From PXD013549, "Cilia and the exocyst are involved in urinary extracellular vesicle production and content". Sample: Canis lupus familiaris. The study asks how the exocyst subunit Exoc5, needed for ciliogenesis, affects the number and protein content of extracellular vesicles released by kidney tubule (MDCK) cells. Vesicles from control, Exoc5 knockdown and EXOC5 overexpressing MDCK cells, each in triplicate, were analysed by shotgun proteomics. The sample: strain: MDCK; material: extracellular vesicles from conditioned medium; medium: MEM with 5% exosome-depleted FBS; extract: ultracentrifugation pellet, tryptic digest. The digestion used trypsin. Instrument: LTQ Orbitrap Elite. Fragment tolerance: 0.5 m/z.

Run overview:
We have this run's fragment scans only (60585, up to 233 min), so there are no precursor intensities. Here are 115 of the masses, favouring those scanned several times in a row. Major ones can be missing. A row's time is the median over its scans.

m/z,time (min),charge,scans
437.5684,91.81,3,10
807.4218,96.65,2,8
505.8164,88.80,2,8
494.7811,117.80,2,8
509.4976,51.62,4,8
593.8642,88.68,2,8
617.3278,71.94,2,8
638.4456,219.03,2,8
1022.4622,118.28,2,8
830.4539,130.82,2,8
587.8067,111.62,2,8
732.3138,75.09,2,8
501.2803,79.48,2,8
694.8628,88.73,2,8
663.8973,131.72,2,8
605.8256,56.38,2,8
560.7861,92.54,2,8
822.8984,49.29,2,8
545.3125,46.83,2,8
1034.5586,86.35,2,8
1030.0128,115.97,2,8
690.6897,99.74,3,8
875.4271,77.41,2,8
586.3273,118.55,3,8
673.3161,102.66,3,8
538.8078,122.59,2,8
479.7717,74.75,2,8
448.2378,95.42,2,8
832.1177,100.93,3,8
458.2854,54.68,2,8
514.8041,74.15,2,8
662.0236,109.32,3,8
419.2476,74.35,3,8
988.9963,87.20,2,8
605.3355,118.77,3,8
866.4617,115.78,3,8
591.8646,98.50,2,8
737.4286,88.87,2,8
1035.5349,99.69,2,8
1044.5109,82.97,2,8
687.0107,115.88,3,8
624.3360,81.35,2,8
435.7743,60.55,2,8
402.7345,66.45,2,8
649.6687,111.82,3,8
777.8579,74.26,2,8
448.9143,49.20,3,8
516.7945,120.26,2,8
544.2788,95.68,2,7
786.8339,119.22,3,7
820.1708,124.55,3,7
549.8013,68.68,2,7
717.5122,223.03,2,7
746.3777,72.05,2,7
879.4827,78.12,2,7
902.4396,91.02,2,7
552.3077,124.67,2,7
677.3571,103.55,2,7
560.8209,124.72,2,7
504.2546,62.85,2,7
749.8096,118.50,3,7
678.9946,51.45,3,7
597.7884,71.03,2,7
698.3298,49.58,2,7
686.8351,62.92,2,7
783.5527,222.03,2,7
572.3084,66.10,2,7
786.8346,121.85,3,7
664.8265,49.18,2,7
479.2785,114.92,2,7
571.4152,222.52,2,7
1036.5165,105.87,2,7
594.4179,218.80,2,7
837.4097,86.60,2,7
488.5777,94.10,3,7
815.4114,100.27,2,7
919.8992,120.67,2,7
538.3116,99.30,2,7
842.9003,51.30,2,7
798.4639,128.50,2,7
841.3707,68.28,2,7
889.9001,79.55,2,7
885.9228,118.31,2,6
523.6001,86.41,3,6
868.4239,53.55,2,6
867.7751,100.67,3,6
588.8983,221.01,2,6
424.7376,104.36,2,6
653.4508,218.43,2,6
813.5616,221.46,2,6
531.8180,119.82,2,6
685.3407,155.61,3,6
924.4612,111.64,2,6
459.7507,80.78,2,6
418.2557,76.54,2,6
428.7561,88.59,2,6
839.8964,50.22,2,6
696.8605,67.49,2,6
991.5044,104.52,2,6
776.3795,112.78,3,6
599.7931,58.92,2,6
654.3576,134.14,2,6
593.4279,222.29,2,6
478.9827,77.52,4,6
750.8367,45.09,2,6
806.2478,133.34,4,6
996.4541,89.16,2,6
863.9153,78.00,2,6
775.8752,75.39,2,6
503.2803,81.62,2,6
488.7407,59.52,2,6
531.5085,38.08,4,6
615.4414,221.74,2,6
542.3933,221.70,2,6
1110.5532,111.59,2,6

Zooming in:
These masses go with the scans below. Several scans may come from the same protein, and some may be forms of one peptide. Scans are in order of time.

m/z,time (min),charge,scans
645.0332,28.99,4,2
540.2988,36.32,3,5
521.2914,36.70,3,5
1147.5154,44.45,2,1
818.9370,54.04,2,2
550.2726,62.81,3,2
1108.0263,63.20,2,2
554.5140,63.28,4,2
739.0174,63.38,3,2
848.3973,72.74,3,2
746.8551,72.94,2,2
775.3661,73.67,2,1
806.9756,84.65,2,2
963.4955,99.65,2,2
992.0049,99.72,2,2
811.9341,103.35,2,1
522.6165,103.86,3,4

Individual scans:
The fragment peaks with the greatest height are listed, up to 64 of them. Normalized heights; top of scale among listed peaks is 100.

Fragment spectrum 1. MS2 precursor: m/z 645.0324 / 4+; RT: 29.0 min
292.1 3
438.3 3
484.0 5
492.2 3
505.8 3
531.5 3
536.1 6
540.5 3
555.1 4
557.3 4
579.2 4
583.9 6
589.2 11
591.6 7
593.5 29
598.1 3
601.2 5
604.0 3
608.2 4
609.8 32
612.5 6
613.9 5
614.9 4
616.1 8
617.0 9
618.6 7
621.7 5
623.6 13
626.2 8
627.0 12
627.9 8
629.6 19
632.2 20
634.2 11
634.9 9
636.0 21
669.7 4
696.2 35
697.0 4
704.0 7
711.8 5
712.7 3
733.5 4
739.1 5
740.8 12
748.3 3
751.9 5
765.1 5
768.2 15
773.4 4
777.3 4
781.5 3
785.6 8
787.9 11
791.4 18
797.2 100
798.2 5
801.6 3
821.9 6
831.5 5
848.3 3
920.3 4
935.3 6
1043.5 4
Fragment annotation: y12^2 (634.2) | y14^2 +NV (740.8) | y19^2 (1043.5) | y19^3 (696.2) | y21^3 +SE (768.2) | y22^3 +S (797.2) | b5 (492.2) | b6 +T (593.5) | y6-18 (589.2)
Proposed peptide: STSSETDC[Carbamidomethyl]NDNVPSHKNPASSQSK
ID confidence: very likely
Protein: GRB2 associated binding protein 1 (A0A8C0QAK5)

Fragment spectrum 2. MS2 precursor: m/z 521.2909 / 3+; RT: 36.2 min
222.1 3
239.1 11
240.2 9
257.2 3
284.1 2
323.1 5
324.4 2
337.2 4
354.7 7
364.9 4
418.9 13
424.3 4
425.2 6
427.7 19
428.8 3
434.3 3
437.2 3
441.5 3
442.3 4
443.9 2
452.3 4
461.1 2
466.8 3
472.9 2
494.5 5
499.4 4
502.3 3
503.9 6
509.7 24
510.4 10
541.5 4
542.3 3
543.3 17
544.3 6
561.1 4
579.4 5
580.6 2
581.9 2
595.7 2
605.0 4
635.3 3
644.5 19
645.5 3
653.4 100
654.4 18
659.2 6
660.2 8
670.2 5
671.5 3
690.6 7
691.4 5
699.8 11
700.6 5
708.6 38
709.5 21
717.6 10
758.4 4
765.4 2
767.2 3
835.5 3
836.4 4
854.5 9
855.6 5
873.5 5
Fragment annotation: y4 (442.3) | y5 +V (541.5) | y8 +PSE (854.5) | y8^2 (427.7) | y12^2 (653.4) | y13^2 +Q (717.6) | b2 +KQ (257.2) | b5 +PPK (579.4) | b13^2 (708.6) | y8-18^2 (418.9) | y12-18^2 (644.5) | b2-18 (239.1) | b13-18^2 or b13-17^2 (699.8) | b5+i (580.6) | y8+i (855.6)
Proposed peptide: KQPPKEPSEVPTPK
ID confidence: near certain
Protein: High mobility group protein HMG-I/HMG-Y (HMGA1B, Q6UQF9)

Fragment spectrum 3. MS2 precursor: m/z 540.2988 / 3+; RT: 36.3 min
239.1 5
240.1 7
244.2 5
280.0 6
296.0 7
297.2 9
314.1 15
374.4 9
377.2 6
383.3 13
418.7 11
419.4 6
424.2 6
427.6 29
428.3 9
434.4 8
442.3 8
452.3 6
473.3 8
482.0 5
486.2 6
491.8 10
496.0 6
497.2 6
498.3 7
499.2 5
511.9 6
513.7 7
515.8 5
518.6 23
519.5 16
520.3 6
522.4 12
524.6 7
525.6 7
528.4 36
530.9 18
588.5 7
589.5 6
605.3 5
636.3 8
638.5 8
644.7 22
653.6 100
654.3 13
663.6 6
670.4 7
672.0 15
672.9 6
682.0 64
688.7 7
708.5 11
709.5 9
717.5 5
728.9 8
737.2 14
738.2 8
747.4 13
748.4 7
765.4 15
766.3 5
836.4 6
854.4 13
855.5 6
Fragment annotation: y2 +PK (244.2) | y4 +PT (442.3) | y6 +EV (670.4) | y8 +PS (854.4) | y8^2 (427.6) | y12^2 (653.6) | y13^2 +Q (717.5) | b2 +[Carbamidomethyl]-KQ (314.1) | b5 +PPK (636.3) | b6 +E (765.4) | b13^2 (737.2) | y4-18 (424.2) | b2-17 (297.2) | b6-18 (747.4) | b9-18^2 (530.9) | a3 or b6^2 (383.3) | b6+i (766.3) | y8+i (855.5)
Proposed peptide: [Carbamidomethyl]-KQPPKEPSEVPTPK
ID confidence: toss-up
Other candidates: K[Carbamidomethyl]QPPKEPSEVPTPK, toss-up
Too few site-determining ions to place the modification firmly.
Protein: High mobility group protein HMG-I/HMG-Y (HMGA1B, Q6UQF9)

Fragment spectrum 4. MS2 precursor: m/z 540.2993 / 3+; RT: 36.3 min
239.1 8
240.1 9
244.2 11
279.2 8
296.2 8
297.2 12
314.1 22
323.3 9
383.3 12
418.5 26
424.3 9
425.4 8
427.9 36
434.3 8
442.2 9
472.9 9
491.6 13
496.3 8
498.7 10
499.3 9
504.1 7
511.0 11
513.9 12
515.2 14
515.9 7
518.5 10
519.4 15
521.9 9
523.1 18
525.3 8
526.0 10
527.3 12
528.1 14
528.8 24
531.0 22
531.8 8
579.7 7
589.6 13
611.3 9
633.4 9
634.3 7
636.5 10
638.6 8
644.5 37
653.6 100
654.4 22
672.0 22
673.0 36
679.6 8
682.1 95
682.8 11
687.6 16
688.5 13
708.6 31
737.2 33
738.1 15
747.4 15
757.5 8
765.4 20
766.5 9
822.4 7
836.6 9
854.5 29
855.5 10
Fragment annotation: y2 +PK (244.2) | y4 +PT (442.2) | y7 +SEV (757.5) | y8 +P (854.5) | y8^2 (427.9) | y11^2 +PK[Carbamidomethyl]E (633.4) | y12^2 +P (682.1) | b5 (636.5) | b6 +E (765.4) | b6^2 (383.3) | b10^2 (589.6) | b13^2 +PTP (737.2) | y4-18 (424.3) | y12-18^2 (673.0) | b2-18 (239.1) | b2-17 (240.1) | b6-18 (747.4) | b12-18^2 (679.6) | b6+i (766.5) | y8+i (855.5)
Proposed peptide: KQPPK[Carbamidomethyl]EPSEVPTPK
ID confidence: long shot
Other candidates: [Carbamidomethyl]-KQPPKEPSEVPTPK, long shot; K[Carbamidomethyl]QPPKEPSEVPTPK, long shot; KQPPKE[Carbamidomethyl]PSEVPTPK, long shot
Too few site-determining ions to place the modification firmly.
Protein: High mobility group protein HMG-I/HMG-Y (HMGA1B, Q6UQF9), if the peptide is right

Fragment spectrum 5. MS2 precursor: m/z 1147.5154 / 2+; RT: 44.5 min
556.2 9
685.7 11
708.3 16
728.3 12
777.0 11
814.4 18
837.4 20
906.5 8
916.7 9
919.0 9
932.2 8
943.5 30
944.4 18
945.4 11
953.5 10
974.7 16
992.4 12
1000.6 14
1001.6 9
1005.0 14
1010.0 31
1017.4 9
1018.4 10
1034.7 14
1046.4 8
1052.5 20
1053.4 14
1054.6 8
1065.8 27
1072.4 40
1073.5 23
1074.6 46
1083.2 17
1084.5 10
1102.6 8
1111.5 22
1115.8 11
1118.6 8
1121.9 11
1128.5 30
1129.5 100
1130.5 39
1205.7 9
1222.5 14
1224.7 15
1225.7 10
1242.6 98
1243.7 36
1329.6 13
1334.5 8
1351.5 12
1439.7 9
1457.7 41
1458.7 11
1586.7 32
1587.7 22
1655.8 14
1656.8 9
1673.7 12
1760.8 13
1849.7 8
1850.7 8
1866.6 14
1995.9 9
Fragment annotation: y6 (708.3) | y7 +E (837.4) | y9 +SQ (1052.5) | y11 +GI (1222.5) | y12 +E (1351.5) | y17 (1995.9) | b6 (814.4) | b7 +E (943.5) | b8 +E (1072.4) | b9 +G (1129.5) | b10 +I (1242.6) | b11 +S (1329.6) | b12 +Q (1457.7) | b13 +E (1586.7) | b14 +S (1673.7) | b15 +S (1760.8) | b17^2 +EE (1010.0) | b18^2 +E (1074.6) | y12-17 (1334.5) | b9-18 (1111.5) | b10-18 (1224.7) | b12-18 (1439.7) | b14-18 (1655.8) | b7+i (944.4) | y9+i (1053.4) | b8+i (1073.5) | b9+i (1130.5) | b10-18+i (1225.7) | b10+i (1243.7) | b12+i (1458.7) | b13+i (1587.7)
Proposed peptide: [Carbamidomethyl]-KLEKEEEEGISQESSEEEQ
ID confidence: toss-up
Protein: High mobility group protein HMG-I/HMG-Y (HMGA1B, Q6UQF9), if the peptide is right

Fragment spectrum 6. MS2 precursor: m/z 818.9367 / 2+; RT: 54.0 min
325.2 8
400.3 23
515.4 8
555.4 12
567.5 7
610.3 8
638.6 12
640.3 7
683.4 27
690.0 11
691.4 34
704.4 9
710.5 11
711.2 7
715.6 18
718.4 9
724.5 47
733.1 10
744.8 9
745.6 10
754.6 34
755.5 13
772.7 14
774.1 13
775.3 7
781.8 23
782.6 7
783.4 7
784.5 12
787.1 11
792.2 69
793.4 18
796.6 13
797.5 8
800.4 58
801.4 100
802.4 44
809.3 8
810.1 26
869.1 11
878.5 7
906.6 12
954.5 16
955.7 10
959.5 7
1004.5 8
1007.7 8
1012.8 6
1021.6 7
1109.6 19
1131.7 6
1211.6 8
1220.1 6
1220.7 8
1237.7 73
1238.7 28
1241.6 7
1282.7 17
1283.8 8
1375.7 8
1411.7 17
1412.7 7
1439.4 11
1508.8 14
Fragment annotation: y4 (400.3) | y8 (800.4) | y10 +PG (954.5) | y12 +TR (1211.6) | y13 +A (1282.7) | y14 +E (1411.7) | y15 +P (1508.8) | y15^2 (754.6) | b6 (683.4) | b10 (1007.7) | b12 +TE (1237.7) | b14^2 +PL (724.5) | b12-17 (1220.7) | precursor-18^2 (810.1) | b12+i (1238.7) | y13+i (1283.8) | y14+i (1412.7)
Proposed peptide: KPEATRPGGLTEPLNG
ID confidence: near certain
Protein: CKLF like MARVEL transmembrane domain containing 6 (CMTM6, F1PQS8)

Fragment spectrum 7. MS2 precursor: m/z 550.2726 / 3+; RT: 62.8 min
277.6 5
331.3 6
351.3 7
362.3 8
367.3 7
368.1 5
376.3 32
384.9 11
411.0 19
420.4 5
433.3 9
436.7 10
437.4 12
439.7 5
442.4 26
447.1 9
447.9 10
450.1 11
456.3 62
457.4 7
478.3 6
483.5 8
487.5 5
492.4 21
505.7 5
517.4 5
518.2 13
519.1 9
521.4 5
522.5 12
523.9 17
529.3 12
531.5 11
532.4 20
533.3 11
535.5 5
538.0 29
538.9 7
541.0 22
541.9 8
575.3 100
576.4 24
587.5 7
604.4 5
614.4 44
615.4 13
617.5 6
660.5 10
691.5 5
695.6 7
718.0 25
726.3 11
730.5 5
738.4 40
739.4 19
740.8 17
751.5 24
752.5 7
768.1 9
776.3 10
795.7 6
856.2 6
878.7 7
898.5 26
Fragment annotation: y3 +VGR (331.3) | y4 +F (478.3) | y5 +P (575.3) | y6 +Y (738.4) | y7 +C[Carbamidomethyl] (898.5) | y7^2 (450.1) | y8^2 +H (518.2) | b6 (614.4) | b7 +H (751.5) | b7^2 (376.3) | b8^2 +C[Carbamidomethyl] (456.3) | b9^2 +Y (538.0) | y5+i (576.4) | b6+i (615.4) | y6+i (739.4) | b7+i (752.5)
Proposed peptide: RGVVSDHC[Carbamidomethyl]YPFVGR
ID confidence: near certain
Protein: Tubulointerstitial nephritis antigen like 1 (TINAGL1, A0A8C0P6B8)

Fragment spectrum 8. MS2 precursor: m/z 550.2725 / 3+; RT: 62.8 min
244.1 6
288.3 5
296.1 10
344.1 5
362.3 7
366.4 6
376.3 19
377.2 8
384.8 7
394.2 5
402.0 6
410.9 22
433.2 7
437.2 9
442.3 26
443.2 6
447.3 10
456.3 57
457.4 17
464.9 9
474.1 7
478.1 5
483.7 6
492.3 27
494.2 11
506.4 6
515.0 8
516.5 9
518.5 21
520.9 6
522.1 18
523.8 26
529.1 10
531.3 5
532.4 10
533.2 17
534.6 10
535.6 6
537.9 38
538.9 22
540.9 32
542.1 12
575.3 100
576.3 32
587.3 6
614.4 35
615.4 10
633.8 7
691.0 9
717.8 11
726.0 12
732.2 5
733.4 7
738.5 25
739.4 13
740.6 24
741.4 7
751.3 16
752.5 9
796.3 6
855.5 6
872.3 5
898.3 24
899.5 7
Same precursor as scan 7 and at about the same time. The peaks in common include scan 7's b7, b7^2, b8^2, b9^2, y4, y5, y7 and y8^2.
Fragment annotation: y4 (478.1) | y5 +P (575.3) | y7 +C[Carbamidomethyl]Y (898.3) | y8^2 +H (518.5) | b6 (614.4) | b7 +H (751.3) | b7^2 (376.3) | b8^2 +C[Carbamidomethyl] (456.3) | b9^2 +Y (537.9) | b3-17 (296.1) | b4-18 (394.2) | b7-18 (733.4) | b8-18^2 (447.3) | y5+i (576.3) | b6+i (615.4) | b7+i (752.5) | y7+i (899.5)
Proposed peptide: RGVVSDHC[Carbamidomethyl]YPFVGR
ID confidence: very likely
Protein: Tubulointerstitial nephritis antigen like 1 (TINAGL1, A0A8C0P6B8)

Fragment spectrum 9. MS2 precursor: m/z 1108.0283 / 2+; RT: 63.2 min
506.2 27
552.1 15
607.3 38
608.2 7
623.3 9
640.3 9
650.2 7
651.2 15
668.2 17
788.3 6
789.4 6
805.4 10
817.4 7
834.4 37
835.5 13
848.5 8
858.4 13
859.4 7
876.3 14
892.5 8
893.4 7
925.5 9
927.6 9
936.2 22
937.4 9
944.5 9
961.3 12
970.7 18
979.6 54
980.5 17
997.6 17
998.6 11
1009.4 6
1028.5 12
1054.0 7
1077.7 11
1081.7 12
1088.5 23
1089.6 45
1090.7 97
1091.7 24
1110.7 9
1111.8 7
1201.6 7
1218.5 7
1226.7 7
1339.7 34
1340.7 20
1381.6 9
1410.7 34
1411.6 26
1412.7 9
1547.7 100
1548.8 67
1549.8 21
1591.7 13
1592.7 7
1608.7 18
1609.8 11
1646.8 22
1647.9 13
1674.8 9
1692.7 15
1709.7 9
Fragment annotation: y4 (506.2) | y5 +T (607.3) | y7 +QV (834.4) | y8 +Y (997.6) | y11 +NDI (1339.7) | y12 +A (1410.7) | y13 +H (1547.7) | y14 +V (1646.8) | y15^2 +H (892.5) | y16^2 +S (936.2) | y17^2 +S (979.6) | y18^2 +P (1028.5) | b6 (668.2) | b7 +H (805.4) | b8 +A (876.3) | b11 +NDI (1218.5) | b12 +Y (1381.6) | b14 +QV (1608.7) | b15 +T (1709.7) | y7-17 (817.4) | b5-17 (552.1) | b6-18 (650.2) | b6-17 (651.2) | b7-17 (788.3) | b8-18 (858.4) | b11-17 (1201.6) | b14-17 (1591.7) | b15-17 (1692.7) | a6 (640.3) | y5+i (608.2) | y7+i (835.5) | b8-18+i (859.4) | y8+i (998.6) | y11+i (1340.7) | y12+i (1411.6) | y13+i (1548.8) | b14-17+i (1592.7) | b14+i (1609.8) | y14+i (1647.9)
Proposed peptide: C[Carbamidomethyl]PSSHVHANDIYQVTPAYR
ID confidence: very likely
Protein: Tubulointerstitial nephritis antigen like 1 (TINAGL1, A0A8C0P6B8)

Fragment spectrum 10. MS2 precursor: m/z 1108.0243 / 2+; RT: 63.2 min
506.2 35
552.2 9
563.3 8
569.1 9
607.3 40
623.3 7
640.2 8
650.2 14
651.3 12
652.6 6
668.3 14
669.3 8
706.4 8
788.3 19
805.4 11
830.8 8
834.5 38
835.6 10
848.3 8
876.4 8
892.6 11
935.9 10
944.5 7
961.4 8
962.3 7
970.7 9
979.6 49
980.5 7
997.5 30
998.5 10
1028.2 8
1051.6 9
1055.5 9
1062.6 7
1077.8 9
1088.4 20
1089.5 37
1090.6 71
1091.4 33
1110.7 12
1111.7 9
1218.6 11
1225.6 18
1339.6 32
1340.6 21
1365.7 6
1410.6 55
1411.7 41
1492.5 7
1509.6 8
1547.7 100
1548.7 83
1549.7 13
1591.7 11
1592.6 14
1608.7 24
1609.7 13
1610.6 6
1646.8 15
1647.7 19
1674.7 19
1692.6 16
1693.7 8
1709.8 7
The same precursor as scan 9 and at about the same time. Shared peaks include that scan's y11, y12, y13, y14, y15^2, y16^2, y17^2 and y18^2.
Fragment annotation: y4 (506.2) | y5 +T (607.3) | y6 +V (706.4) | y7 +Q (834.5) | y8 +Y (997.5) | y9 +I (1110.7) | y10 +D (1225.6) | y11 +N (1339.6) | y12 +A (1410.6) | y13 +H (1547.7) | y14 +V (1646.8) | y15^2 +H (892.6) | y16^2 +S (935.9) | y17^2 +S (979.6) | y18^2 +P (1028.2) | b5 (569.1) | b6 +V (668.3) | b7 +H (805.4) | b8 +A (876.4) | b11 +NDI (1218.6) | b13 +YQ (1509.6) | b14 +V (1608.7) | b15 +T (1709.8) | b5-17 (552.2) | b6-18 (650.2) | b10-17 (1088.4) | b13-17 (1492.5) | b14-17 (1591.7) | b15-17 (1692.6) | a6 (640.2) | a8 (848.3) | b6+i (669.3) | y7+i (835.6) | y8+i (998.5) | y9+i (1111.7) | y11+i (1340.6) | y12+i (1411.7) | y13+i (1548.7) | b14+i (1609.7) | y14+i (1647.7) | b15-17+i (1693.7)
Proposed peptide: C[Carbamidomethyl]PSSHVHANDIYQVTPAYR
ID confidence: near certain
Protein: Tubulointerstitial nephritis antigen like 1 (TINAGL1, A0A8C0P6B8)

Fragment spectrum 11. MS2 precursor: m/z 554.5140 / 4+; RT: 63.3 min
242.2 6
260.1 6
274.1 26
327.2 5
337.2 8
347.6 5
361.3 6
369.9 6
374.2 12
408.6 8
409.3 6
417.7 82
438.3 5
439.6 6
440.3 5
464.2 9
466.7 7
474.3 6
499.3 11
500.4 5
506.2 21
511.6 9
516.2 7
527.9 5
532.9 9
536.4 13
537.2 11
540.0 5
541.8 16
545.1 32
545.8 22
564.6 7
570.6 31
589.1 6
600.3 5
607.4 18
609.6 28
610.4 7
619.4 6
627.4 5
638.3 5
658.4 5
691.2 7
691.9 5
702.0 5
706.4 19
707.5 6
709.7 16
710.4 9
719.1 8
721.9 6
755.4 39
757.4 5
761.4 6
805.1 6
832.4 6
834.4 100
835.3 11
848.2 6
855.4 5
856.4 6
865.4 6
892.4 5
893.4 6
Same neutral mass as scan 10, at another charge and at about the same time. Shared peaks include scan 10's y4, y5, y6, y7 and y15^2.
Fragment annotation: y3 +AYR (409.3) | y4 +P (506.2) | y5 +T (607.4) | y6 +V (706.4) | y7 +Q (834.4) | y7^2 (417.7) | y8^2 +Y (499.3) | y15^2 (892.4) | b11^2 (609.6) | b13^2 +YQ (755.4) | b15^2 +VT (855.4) | b15^3 (570.6) | y6+i (707.5) | y7+i (835.3)
Proposed peptide: C[Carbamidomethyl]PSSHVHANDIYQVTPAYR
ID confidence: near certain
Protein: Tubulointerstitial nephritis antigen like 1 (TINAGL1, A0A8C0P6B8)

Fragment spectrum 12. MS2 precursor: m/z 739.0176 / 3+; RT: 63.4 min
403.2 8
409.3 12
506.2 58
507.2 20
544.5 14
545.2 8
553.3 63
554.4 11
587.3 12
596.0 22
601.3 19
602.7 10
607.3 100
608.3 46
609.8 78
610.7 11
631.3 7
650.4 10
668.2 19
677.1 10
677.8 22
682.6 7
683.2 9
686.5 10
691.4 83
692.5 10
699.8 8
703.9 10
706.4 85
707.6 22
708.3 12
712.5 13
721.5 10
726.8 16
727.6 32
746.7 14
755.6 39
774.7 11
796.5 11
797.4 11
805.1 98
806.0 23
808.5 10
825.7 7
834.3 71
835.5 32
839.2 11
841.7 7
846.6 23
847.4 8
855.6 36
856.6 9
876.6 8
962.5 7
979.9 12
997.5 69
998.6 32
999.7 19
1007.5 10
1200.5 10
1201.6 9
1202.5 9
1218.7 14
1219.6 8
The same neutral mass as scan 10, at another charge and at about the same time. Recurring here: that scan's b6, y4, y5, y6, y7, y8 and y17^2.
Fragment annotation: y3 +AYR (409.3) | y4 +P (506.2) | y5 +T (607.3) | y6 +V (706.4) | y7 +Q (834.3) | y8 +Y (997.5) | y13^2 (774.7) | y17^2 (979.9) | b6 (668.2) | b7^2 +H (403.2) | b10^2 +AND (553.3) | b11^2 +I (609.8) | b12^2 +Y (691.4) | b13^2 +Q (755.6) | b14^2 +V (805.1) | b15^2 +T (855.6) | y4+i (507.2) | y5+i (608.3) | y6+i (707.6) | y7+i (835.5) | y8+i (998.6)
Proposed peptide: C[Carbamidomethyl]PSSHVHANDIYQVTPAYR
ID confidence: near certain
Protein: Tubulointerstitial nephritis antigen like 1 (TINAGL1, A0A8C0P6B8)

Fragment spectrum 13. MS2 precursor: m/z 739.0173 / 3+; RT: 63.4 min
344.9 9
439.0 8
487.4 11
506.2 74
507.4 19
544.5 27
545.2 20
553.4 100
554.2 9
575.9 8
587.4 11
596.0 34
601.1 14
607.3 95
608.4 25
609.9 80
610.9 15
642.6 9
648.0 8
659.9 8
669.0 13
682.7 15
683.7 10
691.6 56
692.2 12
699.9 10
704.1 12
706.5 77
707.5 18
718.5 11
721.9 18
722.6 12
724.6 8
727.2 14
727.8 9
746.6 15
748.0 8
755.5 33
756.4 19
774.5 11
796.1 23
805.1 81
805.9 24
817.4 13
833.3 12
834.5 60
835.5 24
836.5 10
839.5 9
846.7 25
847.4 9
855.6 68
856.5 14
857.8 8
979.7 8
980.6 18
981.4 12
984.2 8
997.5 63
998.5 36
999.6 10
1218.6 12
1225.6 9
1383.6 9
Same precursor as scan 12 and at about the same time. Recurring here: scan 12's b15^2, y4, y5, y6, y7, y8, y13^2 and y17^2.
Fragment annotation: y4 (506.2) | y5 +T (607.3) | y6 +V (706.5) | y7 +Q (834.5) | y8 +Y (997.5) | y10 +DI (1225.6) | y13^2 +HAN (774.5) | y17^2 (979.7) | b8^2 (439.0) | b10^2 +ND (553.4) | b11 +I (1218.6) | b11^2 (609.9) | b12^2 +Y (691.6) | b13^2 +Q (755.5) | b14^2 +V (805.1) | b15^2 +T (855.6) | y7-17 (817.4) | y4+i (507.4) | y5+i (608.4) | y6+i (707.5) | y7+i (835.5) | y8+i (998.5)
Proposed peptide: C[Carbamidomethyl]PSSHVHANDIYQVTPAYR
ID confidence: near certain
Protein: Tubulointerstitial nephritis antigen like 1 (TINAGL1, A0A8C0P6B8)

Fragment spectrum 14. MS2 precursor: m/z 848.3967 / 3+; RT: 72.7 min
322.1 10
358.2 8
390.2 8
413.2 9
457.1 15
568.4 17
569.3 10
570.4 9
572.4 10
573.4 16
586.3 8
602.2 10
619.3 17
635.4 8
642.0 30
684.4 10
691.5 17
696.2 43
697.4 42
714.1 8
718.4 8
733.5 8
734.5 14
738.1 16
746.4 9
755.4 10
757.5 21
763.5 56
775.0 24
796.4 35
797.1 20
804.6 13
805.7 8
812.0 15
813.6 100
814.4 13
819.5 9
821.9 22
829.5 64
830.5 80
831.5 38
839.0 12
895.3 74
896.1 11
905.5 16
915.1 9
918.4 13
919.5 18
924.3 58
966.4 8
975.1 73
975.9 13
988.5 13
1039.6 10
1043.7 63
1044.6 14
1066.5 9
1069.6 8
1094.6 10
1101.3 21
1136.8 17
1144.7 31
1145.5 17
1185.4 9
Fragment annotation: y6 (568.4) | y10 (1069.6) | y12^2 +GR (642.0) | y13^2 +V (691.5) | y15^2 +PF (813.6) | y16^2 +Y (895.3) | y17^2 +C[Carbamidomethyl] (975.1) | y18^2 +H (1043.7) | y18^3 (696.2) | y20^2 +SD (1144.7) | y20^3 (763.5) | y21^3 +V (796.4) | y22^3 +V (829.5) | b7 (755.4) | b8 +Y (918.4) | b13^2 (738.1) | b16^2 +EQD (924.3) | b17^2 +E (988.5) | b21^2 (1136.8) | b16-18^2 (915.1) | y19^3 or b20^3 (734.5) | y19^2 or b20^2 (1101.3) | b22^2 or y21-18^2 (1185.4)
Proposed peptide: GVVSDHC[Carbamidomethyl]YPFVGREQDEAGPAPR
ID confidence: near certain
Protein: Tubulointerstitial nephritis antigen like 1 (TINAGL1, A0A8C0P6B8)

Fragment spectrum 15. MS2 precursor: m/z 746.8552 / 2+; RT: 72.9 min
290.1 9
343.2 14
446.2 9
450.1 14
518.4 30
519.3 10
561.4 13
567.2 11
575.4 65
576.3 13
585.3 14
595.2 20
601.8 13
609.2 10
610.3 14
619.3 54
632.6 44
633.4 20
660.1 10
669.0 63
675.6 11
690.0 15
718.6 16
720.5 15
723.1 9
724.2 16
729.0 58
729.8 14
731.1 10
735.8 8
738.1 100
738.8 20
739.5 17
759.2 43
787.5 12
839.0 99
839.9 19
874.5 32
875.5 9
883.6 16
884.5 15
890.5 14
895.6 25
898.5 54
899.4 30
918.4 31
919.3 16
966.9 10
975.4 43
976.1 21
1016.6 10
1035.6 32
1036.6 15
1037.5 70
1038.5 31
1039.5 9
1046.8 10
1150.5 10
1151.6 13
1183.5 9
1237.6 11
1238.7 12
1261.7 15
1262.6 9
Against scan 8, the neutral mass is about 156.10 Da lighter. The peaks in common include scan 8's y5, y7 and y8^2. Moved by the same mass: that scan's b7 to 595.2 (b6 here).
Fragment annotation: y5 (575.4) | y7 +C[Carbamidomethyl]Y (898.5) | y8 +H (1035.6) | y8^2 (518.4) | y9 +D (1150.5) | y10 +S (1237.6) | y10^2 (619.3) | y11^2 +V (669.0) | y12^2 +V (718.6) | b4 (343.2) | b6 +DH (595.2) | b8 +C[Carbamidomethyl]Y (918.4) | b11 +PFV (1261.7) | a8 (890.5) | b12^2 or y11-18^2 (660.1) | precursor-18^2 (738.1) | y5+i (576.3) | y7+i (899.4) | b8+i (919.3) | y8+i (1036.6) | b11+i (1262.6)
Proposed peptide: GVVSDHC[Carbamidomethyl]YPFVGR
ID confidence: near certain
Protein: Tubulointerstitial nephritis antigen like 1 (TINAGL1, A0A8C0P6B8)

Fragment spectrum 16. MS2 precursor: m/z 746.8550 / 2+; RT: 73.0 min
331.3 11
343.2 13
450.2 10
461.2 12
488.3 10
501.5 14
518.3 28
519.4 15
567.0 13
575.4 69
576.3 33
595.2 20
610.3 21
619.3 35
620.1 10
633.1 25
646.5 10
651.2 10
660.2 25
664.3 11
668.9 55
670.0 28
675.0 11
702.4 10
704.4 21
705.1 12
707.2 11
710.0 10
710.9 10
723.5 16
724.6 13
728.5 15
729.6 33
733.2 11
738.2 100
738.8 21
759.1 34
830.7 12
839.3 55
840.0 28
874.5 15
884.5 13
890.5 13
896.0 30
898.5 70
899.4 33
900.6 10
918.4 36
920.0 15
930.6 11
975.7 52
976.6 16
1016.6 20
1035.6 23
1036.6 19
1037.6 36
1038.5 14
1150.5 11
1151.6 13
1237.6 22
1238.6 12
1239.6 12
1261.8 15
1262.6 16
The same precursor as scan 15 and at about the same time. Shared peaks include scan 15's y5, y7, y8, y8^2, y9, y10, y10^2 and y11^2.
Fragment annotation: y3 +VGR (331.3) | y5 +PF (575.4) | y7 +C[Carbamidomethyl]Y (898.5) | y8 +H (1035.6) | y8^2 (518.3) | y9 +D (1150.5) | y10 +S (1237.6) | y10^2 (619.3) | y11^2 +V (668.9) | b4 (343.2) | b6 +DH (595.2) | b8 +C[Carbamidomethyl]Y (918.4) | precursor-18^2 (738.2) | y5+i (576.3) | y7+i (899.4) | y8+i (1036.6) | y10+i (1238.6)
Proposed peptide: GVVSDHC[Carbamidomethyl]YPFVGR
ID confidence: near certain
Protein: Tubulointerstitial nephritis antigen like 1 (TINAGL1, A0A8C0P6B8)

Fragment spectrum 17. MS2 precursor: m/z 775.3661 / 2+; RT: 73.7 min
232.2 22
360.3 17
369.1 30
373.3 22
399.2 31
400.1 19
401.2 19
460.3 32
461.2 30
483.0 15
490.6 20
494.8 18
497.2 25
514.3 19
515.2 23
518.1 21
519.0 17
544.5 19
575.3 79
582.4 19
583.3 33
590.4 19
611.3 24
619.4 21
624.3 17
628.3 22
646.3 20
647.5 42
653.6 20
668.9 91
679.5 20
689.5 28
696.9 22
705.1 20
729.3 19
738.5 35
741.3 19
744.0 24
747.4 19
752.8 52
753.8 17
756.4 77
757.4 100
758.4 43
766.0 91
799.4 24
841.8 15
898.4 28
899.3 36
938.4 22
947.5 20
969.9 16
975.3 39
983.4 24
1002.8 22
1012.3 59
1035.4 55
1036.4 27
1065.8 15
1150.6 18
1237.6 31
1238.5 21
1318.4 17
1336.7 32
Relative to scan 15, this peptide measures about 57.02 Da heavier. The peaks in common include scan 15's y5, y7, y8, y8^2, y9, y10, y10^2 and y11^2. Moved by the same mass: that scan's b8 to 975.3, b11 to 1318.4.
Fragment annotation: y2 +GR (232.2) | y5 +PFV (575.3) | y6 +Y (738.5) | y7 +C[Carbamidomethyl] (898.4) | y8 +H (1035.4) | y8^2 (518.1) | y9 +D (1150.6) | y10 +S (1237.6) | y10^2 (619.4) | y11 +V (1336.7) | y11^2 (668.9) | b5 (515.2) | b8 +HC[Carbamidomethyl]Y (975.3) | b11 +PFV (1318.4) | y4-18 (460.3) | b5-18 (497.2) | precursor-18^2 (766.0) | y8+i (1036.4) | y10+i (1238.5)
Proposed peptide: [Carbamidomethyl]-GVVSDHC[Carbamidomethyl]YPFVGR
ID confidence: likely
Protein: Tubulointerstitial nephritis antigen like 1 (TINAGL1, A0A8C0P6B8), if the peptide is right

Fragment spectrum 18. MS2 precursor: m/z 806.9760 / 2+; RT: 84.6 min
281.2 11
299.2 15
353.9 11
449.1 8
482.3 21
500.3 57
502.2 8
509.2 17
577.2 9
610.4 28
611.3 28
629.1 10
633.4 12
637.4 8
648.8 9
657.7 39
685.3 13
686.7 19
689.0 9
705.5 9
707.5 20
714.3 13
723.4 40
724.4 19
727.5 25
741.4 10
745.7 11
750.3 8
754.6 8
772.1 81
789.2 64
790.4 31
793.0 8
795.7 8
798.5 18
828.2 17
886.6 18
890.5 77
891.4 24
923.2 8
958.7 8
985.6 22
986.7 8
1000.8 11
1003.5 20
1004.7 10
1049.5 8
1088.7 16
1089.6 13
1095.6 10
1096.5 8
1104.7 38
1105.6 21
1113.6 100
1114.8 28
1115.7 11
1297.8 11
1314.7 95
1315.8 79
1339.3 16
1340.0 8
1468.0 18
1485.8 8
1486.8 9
Fragment annotation: y4 (500.3) | y6 +VQ (727.5) | y7 +Y (890.5) | y8 +I (1003.5) | y8^2 (502.2) | y9 +T (1104.7) | y11 +PL (1314.7) | y11^2 (657.7) | y12^2 +I (714.3) | b3 +KGI (299.2) | b5 +PL (509.2) | b6 +T (610.4) | b7 +I (723.4) | b8 +Y (886.6) | b9 +V (985.6) | b10 +Q (1113.6) | y4-18 (482.3) | y11-17 (1297.8) | b3-18 (281.2) | b7-18 (705.5) | b10-18 (1095.6) | b7+i (724.4) | y7+i (891.4) | b9+i (986.7) | y8+i (1004.7) | b10-18+i (1096.5) | y9+i (1105.6) | b10+i (1114.8) | y11+i (1315.8)
Proposed peptide: KGIPLTIYVQPQQK
ID confidence: near certain
Protein: Aminopeptidase (ENPEP, A0A8C0P9A0)

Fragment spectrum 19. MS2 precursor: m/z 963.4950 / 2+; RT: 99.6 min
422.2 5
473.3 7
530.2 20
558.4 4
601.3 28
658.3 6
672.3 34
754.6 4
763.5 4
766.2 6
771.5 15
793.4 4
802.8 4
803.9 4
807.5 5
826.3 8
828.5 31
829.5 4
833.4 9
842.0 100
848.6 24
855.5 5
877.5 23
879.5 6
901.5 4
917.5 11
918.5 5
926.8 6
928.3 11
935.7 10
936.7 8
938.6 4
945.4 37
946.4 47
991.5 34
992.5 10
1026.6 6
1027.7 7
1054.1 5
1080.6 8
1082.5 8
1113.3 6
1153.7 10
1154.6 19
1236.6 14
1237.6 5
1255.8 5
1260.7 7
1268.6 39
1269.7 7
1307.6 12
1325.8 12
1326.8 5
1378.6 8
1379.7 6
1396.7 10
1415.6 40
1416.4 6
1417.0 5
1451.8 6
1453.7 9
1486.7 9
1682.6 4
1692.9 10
Fragment annotation: y5 (473.3) | y6 +G (530.2) | y7 +A (601.3) | y8 +A (672.3) | y9 +V (771.5) | y10 +G (828.5) | y11 +Y (991.5) | y12 +Y (1154.6) | y13 +N (1268.6) | y14 +F (1415.6) | y15 +A (1486.7) | y16^2 +V (793.4) | y17^2 +P (842.0) | y18^2 +A (877.5) | y19^2 +T (928.3) | b7 (658.3) | b9 +NY (935.7) | b13 (1325.8) | b14 +A (1396.7) | b15 +G (1453.7) | b18 +PAA (1692.9) | b5-18 (422.2) | b9-18 (917.5) | b10-18 (1080.6) | b12-18 (1236.6) | b13-18 (1307.6) | b14-18 (1378.6) | y10+i (829.5) | b9+i (936.7) | y11+i (992.5) | y13+i (1269.7) | b13+i (1326.8)
Proposed peptide: ATAPVAFNYYGVAAGPAASK
ID confidence: near certain
Protein: BRO1 domain-containing protein BROX (BROX, A0A8C0P412)

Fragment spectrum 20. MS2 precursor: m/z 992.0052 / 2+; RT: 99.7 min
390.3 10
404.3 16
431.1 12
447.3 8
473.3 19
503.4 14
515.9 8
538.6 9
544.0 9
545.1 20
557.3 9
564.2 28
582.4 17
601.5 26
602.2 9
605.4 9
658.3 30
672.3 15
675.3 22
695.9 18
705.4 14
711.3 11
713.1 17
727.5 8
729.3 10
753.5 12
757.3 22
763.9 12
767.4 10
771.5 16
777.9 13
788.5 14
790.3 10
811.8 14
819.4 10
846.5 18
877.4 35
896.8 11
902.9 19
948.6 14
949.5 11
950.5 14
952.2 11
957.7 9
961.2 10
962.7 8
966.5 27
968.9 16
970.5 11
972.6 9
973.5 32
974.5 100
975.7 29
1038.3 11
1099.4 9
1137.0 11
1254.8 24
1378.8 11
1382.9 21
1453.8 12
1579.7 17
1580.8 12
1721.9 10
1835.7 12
Fragment annotation: y5 (473.3) | y7 +AG (601.5) | y8 +A (672.3) | y9 +V (771.5) | y18^2 (877.4) | b14 (1453.8) | y9-18 (753.5) | y11-18 (973.5) | b9-18 (974.5)
Proposed peptide: [Carbamidomethyl]-ATAPVAFNYYGVAAGPAASK
ID confidence: toss-up
Other candidates: M[Oxidation]SLVASVMYTIVTPMLNP, long shot
The evidence is split between these peptides.
Protein: BRO1 domain-containing protein BROX (BROX, A0A8C0P412), if the peptide is right

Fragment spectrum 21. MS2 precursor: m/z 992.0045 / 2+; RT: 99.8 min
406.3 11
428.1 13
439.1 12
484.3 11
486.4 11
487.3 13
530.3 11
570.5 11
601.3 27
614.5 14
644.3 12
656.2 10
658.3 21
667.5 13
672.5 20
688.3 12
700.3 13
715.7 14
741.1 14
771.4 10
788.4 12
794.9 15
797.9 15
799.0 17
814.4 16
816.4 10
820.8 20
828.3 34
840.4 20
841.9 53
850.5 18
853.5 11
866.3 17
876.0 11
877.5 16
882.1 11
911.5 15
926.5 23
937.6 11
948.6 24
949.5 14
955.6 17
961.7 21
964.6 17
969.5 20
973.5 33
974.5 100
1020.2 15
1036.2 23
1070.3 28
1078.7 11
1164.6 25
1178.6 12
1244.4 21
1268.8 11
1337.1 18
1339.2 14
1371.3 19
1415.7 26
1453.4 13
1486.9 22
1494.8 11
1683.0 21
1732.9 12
Relative to scan 19, this peptide measures about 57.02 Da heavier. Shared peaks include that scan's y8, y9, y10, y13, y14, y15, y17^2 and y18^2.
Fragment annotation: y6 (530.3) | y7 +A (601.3) | y8 +A (672.5) | y9 +V (771.4) | y10 +G (828.3) | y13 +NYY (1268.8) | y14 +F (1415.7) | y15 +A (1486.9) | y17 +PV (1683.0) | y17^2 (841.9) | y18^2 +A (877.5) | b9-18 (974.5) | b18-17 (1732.9) | a9 (964.6)
Proposed peptide: [Carbamidomethyl]-ATAPVAFNYYGVAAGPAASK
ID confidence: likely
Protein: BRO1 domain-containing protein BROX (BROX, A0A8C0P412), if the peptide is right

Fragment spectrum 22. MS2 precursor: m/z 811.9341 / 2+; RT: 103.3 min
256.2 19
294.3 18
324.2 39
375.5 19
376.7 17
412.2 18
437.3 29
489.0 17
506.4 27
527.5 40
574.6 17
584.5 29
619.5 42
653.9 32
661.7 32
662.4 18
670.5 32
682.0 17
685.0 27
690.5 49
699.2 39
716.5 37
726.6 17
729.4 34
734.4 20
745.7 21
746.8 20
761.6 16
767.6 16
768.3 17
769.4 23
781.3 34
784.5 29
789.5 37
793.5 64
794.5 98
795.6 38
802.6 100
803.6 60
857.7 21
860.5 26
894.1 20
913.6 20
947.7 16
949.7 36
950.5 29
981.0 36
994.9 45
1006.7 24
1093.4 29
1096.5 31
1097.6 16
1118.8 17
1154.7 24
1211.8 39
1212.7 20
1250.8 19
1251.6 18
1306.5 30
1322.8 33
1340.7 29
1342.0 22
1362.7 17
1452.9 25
Fragment annotation: y7 (802.6) | y8 +F (949.7) | y10 +DF (1211.8) | y11^2 +Q (670.5) | y12 +L (1452.9) | b4 (527.5) | b11 (1362.7) | b11^2 (682.0) | y10+i (1212.7)
Proposed peptide: [Carbamidomethyl]-LLQDFFNGKELNK
ID confidence: very likely
Protein: Heat shock cognate 71 kDa protein (LOC119873859, A0A8C0SFV4)

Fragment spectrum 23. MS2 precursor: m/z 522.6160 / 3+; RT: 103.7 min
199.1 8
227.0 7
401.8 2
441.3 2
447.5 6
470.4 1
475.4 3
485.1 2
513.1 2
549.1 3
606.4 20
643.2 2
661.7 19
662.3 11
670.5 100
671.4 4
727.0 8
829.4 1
Fragment annotation: y8^2 (475.4) | y9^2 +F (549.1) | y10^2 +D (606.4) | y11^2 +Q (670.5) | y11^3 (447.5) | y12^2 +L (727.0) | b2 +LL (227.0) | y11-17^2 (662.3) | a2 (199.1)
Proposed peptide: LLQDFFNGKELNK
ID confidence: near certain
Protein: Heat shock cognate 71 kDa protein (LOC119873859, A0A8C0SFV4)

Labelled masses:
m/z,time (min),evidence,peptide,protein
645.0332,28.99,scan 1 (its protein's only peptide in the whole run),STSSETDC[Carbamidomethyl]NDNVPSHKNPASSQSK,GRB2 associated binding protein 1 (A0A8C0QAK5) (rests on one peptide)
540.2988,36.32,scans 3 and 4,[Carbamidomethyl]-KQPPKEPSEVPTPK (site uncertain),HMGA1B
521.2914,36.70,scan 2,KQPPKEPSEVPTPK,HMGA1B
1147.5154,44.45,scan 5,[Carbamidomethyl]-KLEKEEEEGISQESSEEEQ (uncertain),"HMGA1B, if the peptide is right"
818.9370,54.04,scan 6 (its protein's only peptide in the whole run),KPEATRPGGLTEPLNG,CMTM6 (rests on one peptide)
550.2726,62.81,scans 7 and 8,RGVVSDHC[Carbamidomethyl]YPFVGR,TINAGL1
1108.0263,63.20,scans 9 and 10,C[Carbamidomethyl]PSSHVHANDIYQVTPAYR,TINAGL1
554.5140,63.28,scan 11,C[Carbamidomethyl]PSSHVHANDIYQVTPAYR,TINAGL1
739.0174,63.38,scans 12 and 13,C[Carbamidomethyl]PSSHVHANDIYQVTPAYR,TINAGL1
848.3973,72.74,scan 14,GVVSDHC[Carbamidomethyl]YPFVGREQDEAGPAPR,TINAGL1
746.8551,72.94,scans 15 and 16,GVVSDHC[Carbamidomethyl]YPFVGR,TINAGL1
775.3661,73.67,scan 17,[Carbamidomethyl]-GVVSDHC[Carbamidomethyl]YPFVGR (uncertain),"TINAGL1, if the peptide is right"
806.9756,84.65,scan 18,KGIPLTIYVQPQQK,ENPEP
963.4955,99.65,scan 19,ATAPVAFNYYGVAAGPAASK,BROX
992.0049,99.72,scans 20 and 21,[Carbamidomethyl]-ATAPVAFNYYGVAAGPAASK (uncertain),"BROX, if the peptide is right"
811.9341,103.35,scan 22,[Carbamidomethyl]-LLQDFFNGKELNK,Heat shock cognate 71 kDa protein (A0A8C0SFV4)
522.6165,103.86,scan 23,LLQDFFNGKELNK,Heat shock cognate 71 kDa protein (A0A8C0SFV4)

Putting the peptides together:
- Scans 7, 8, 9, 10, 11, 12, 13, 14, 15 and 16: 4 peptides of Tubulointerstitial nephritis antigen like 1 (TINAGL1, A0A8C0P6B8). These scans cover residues 285-308 and 327-345 of its 467 residues. Scan 17 may belong here too.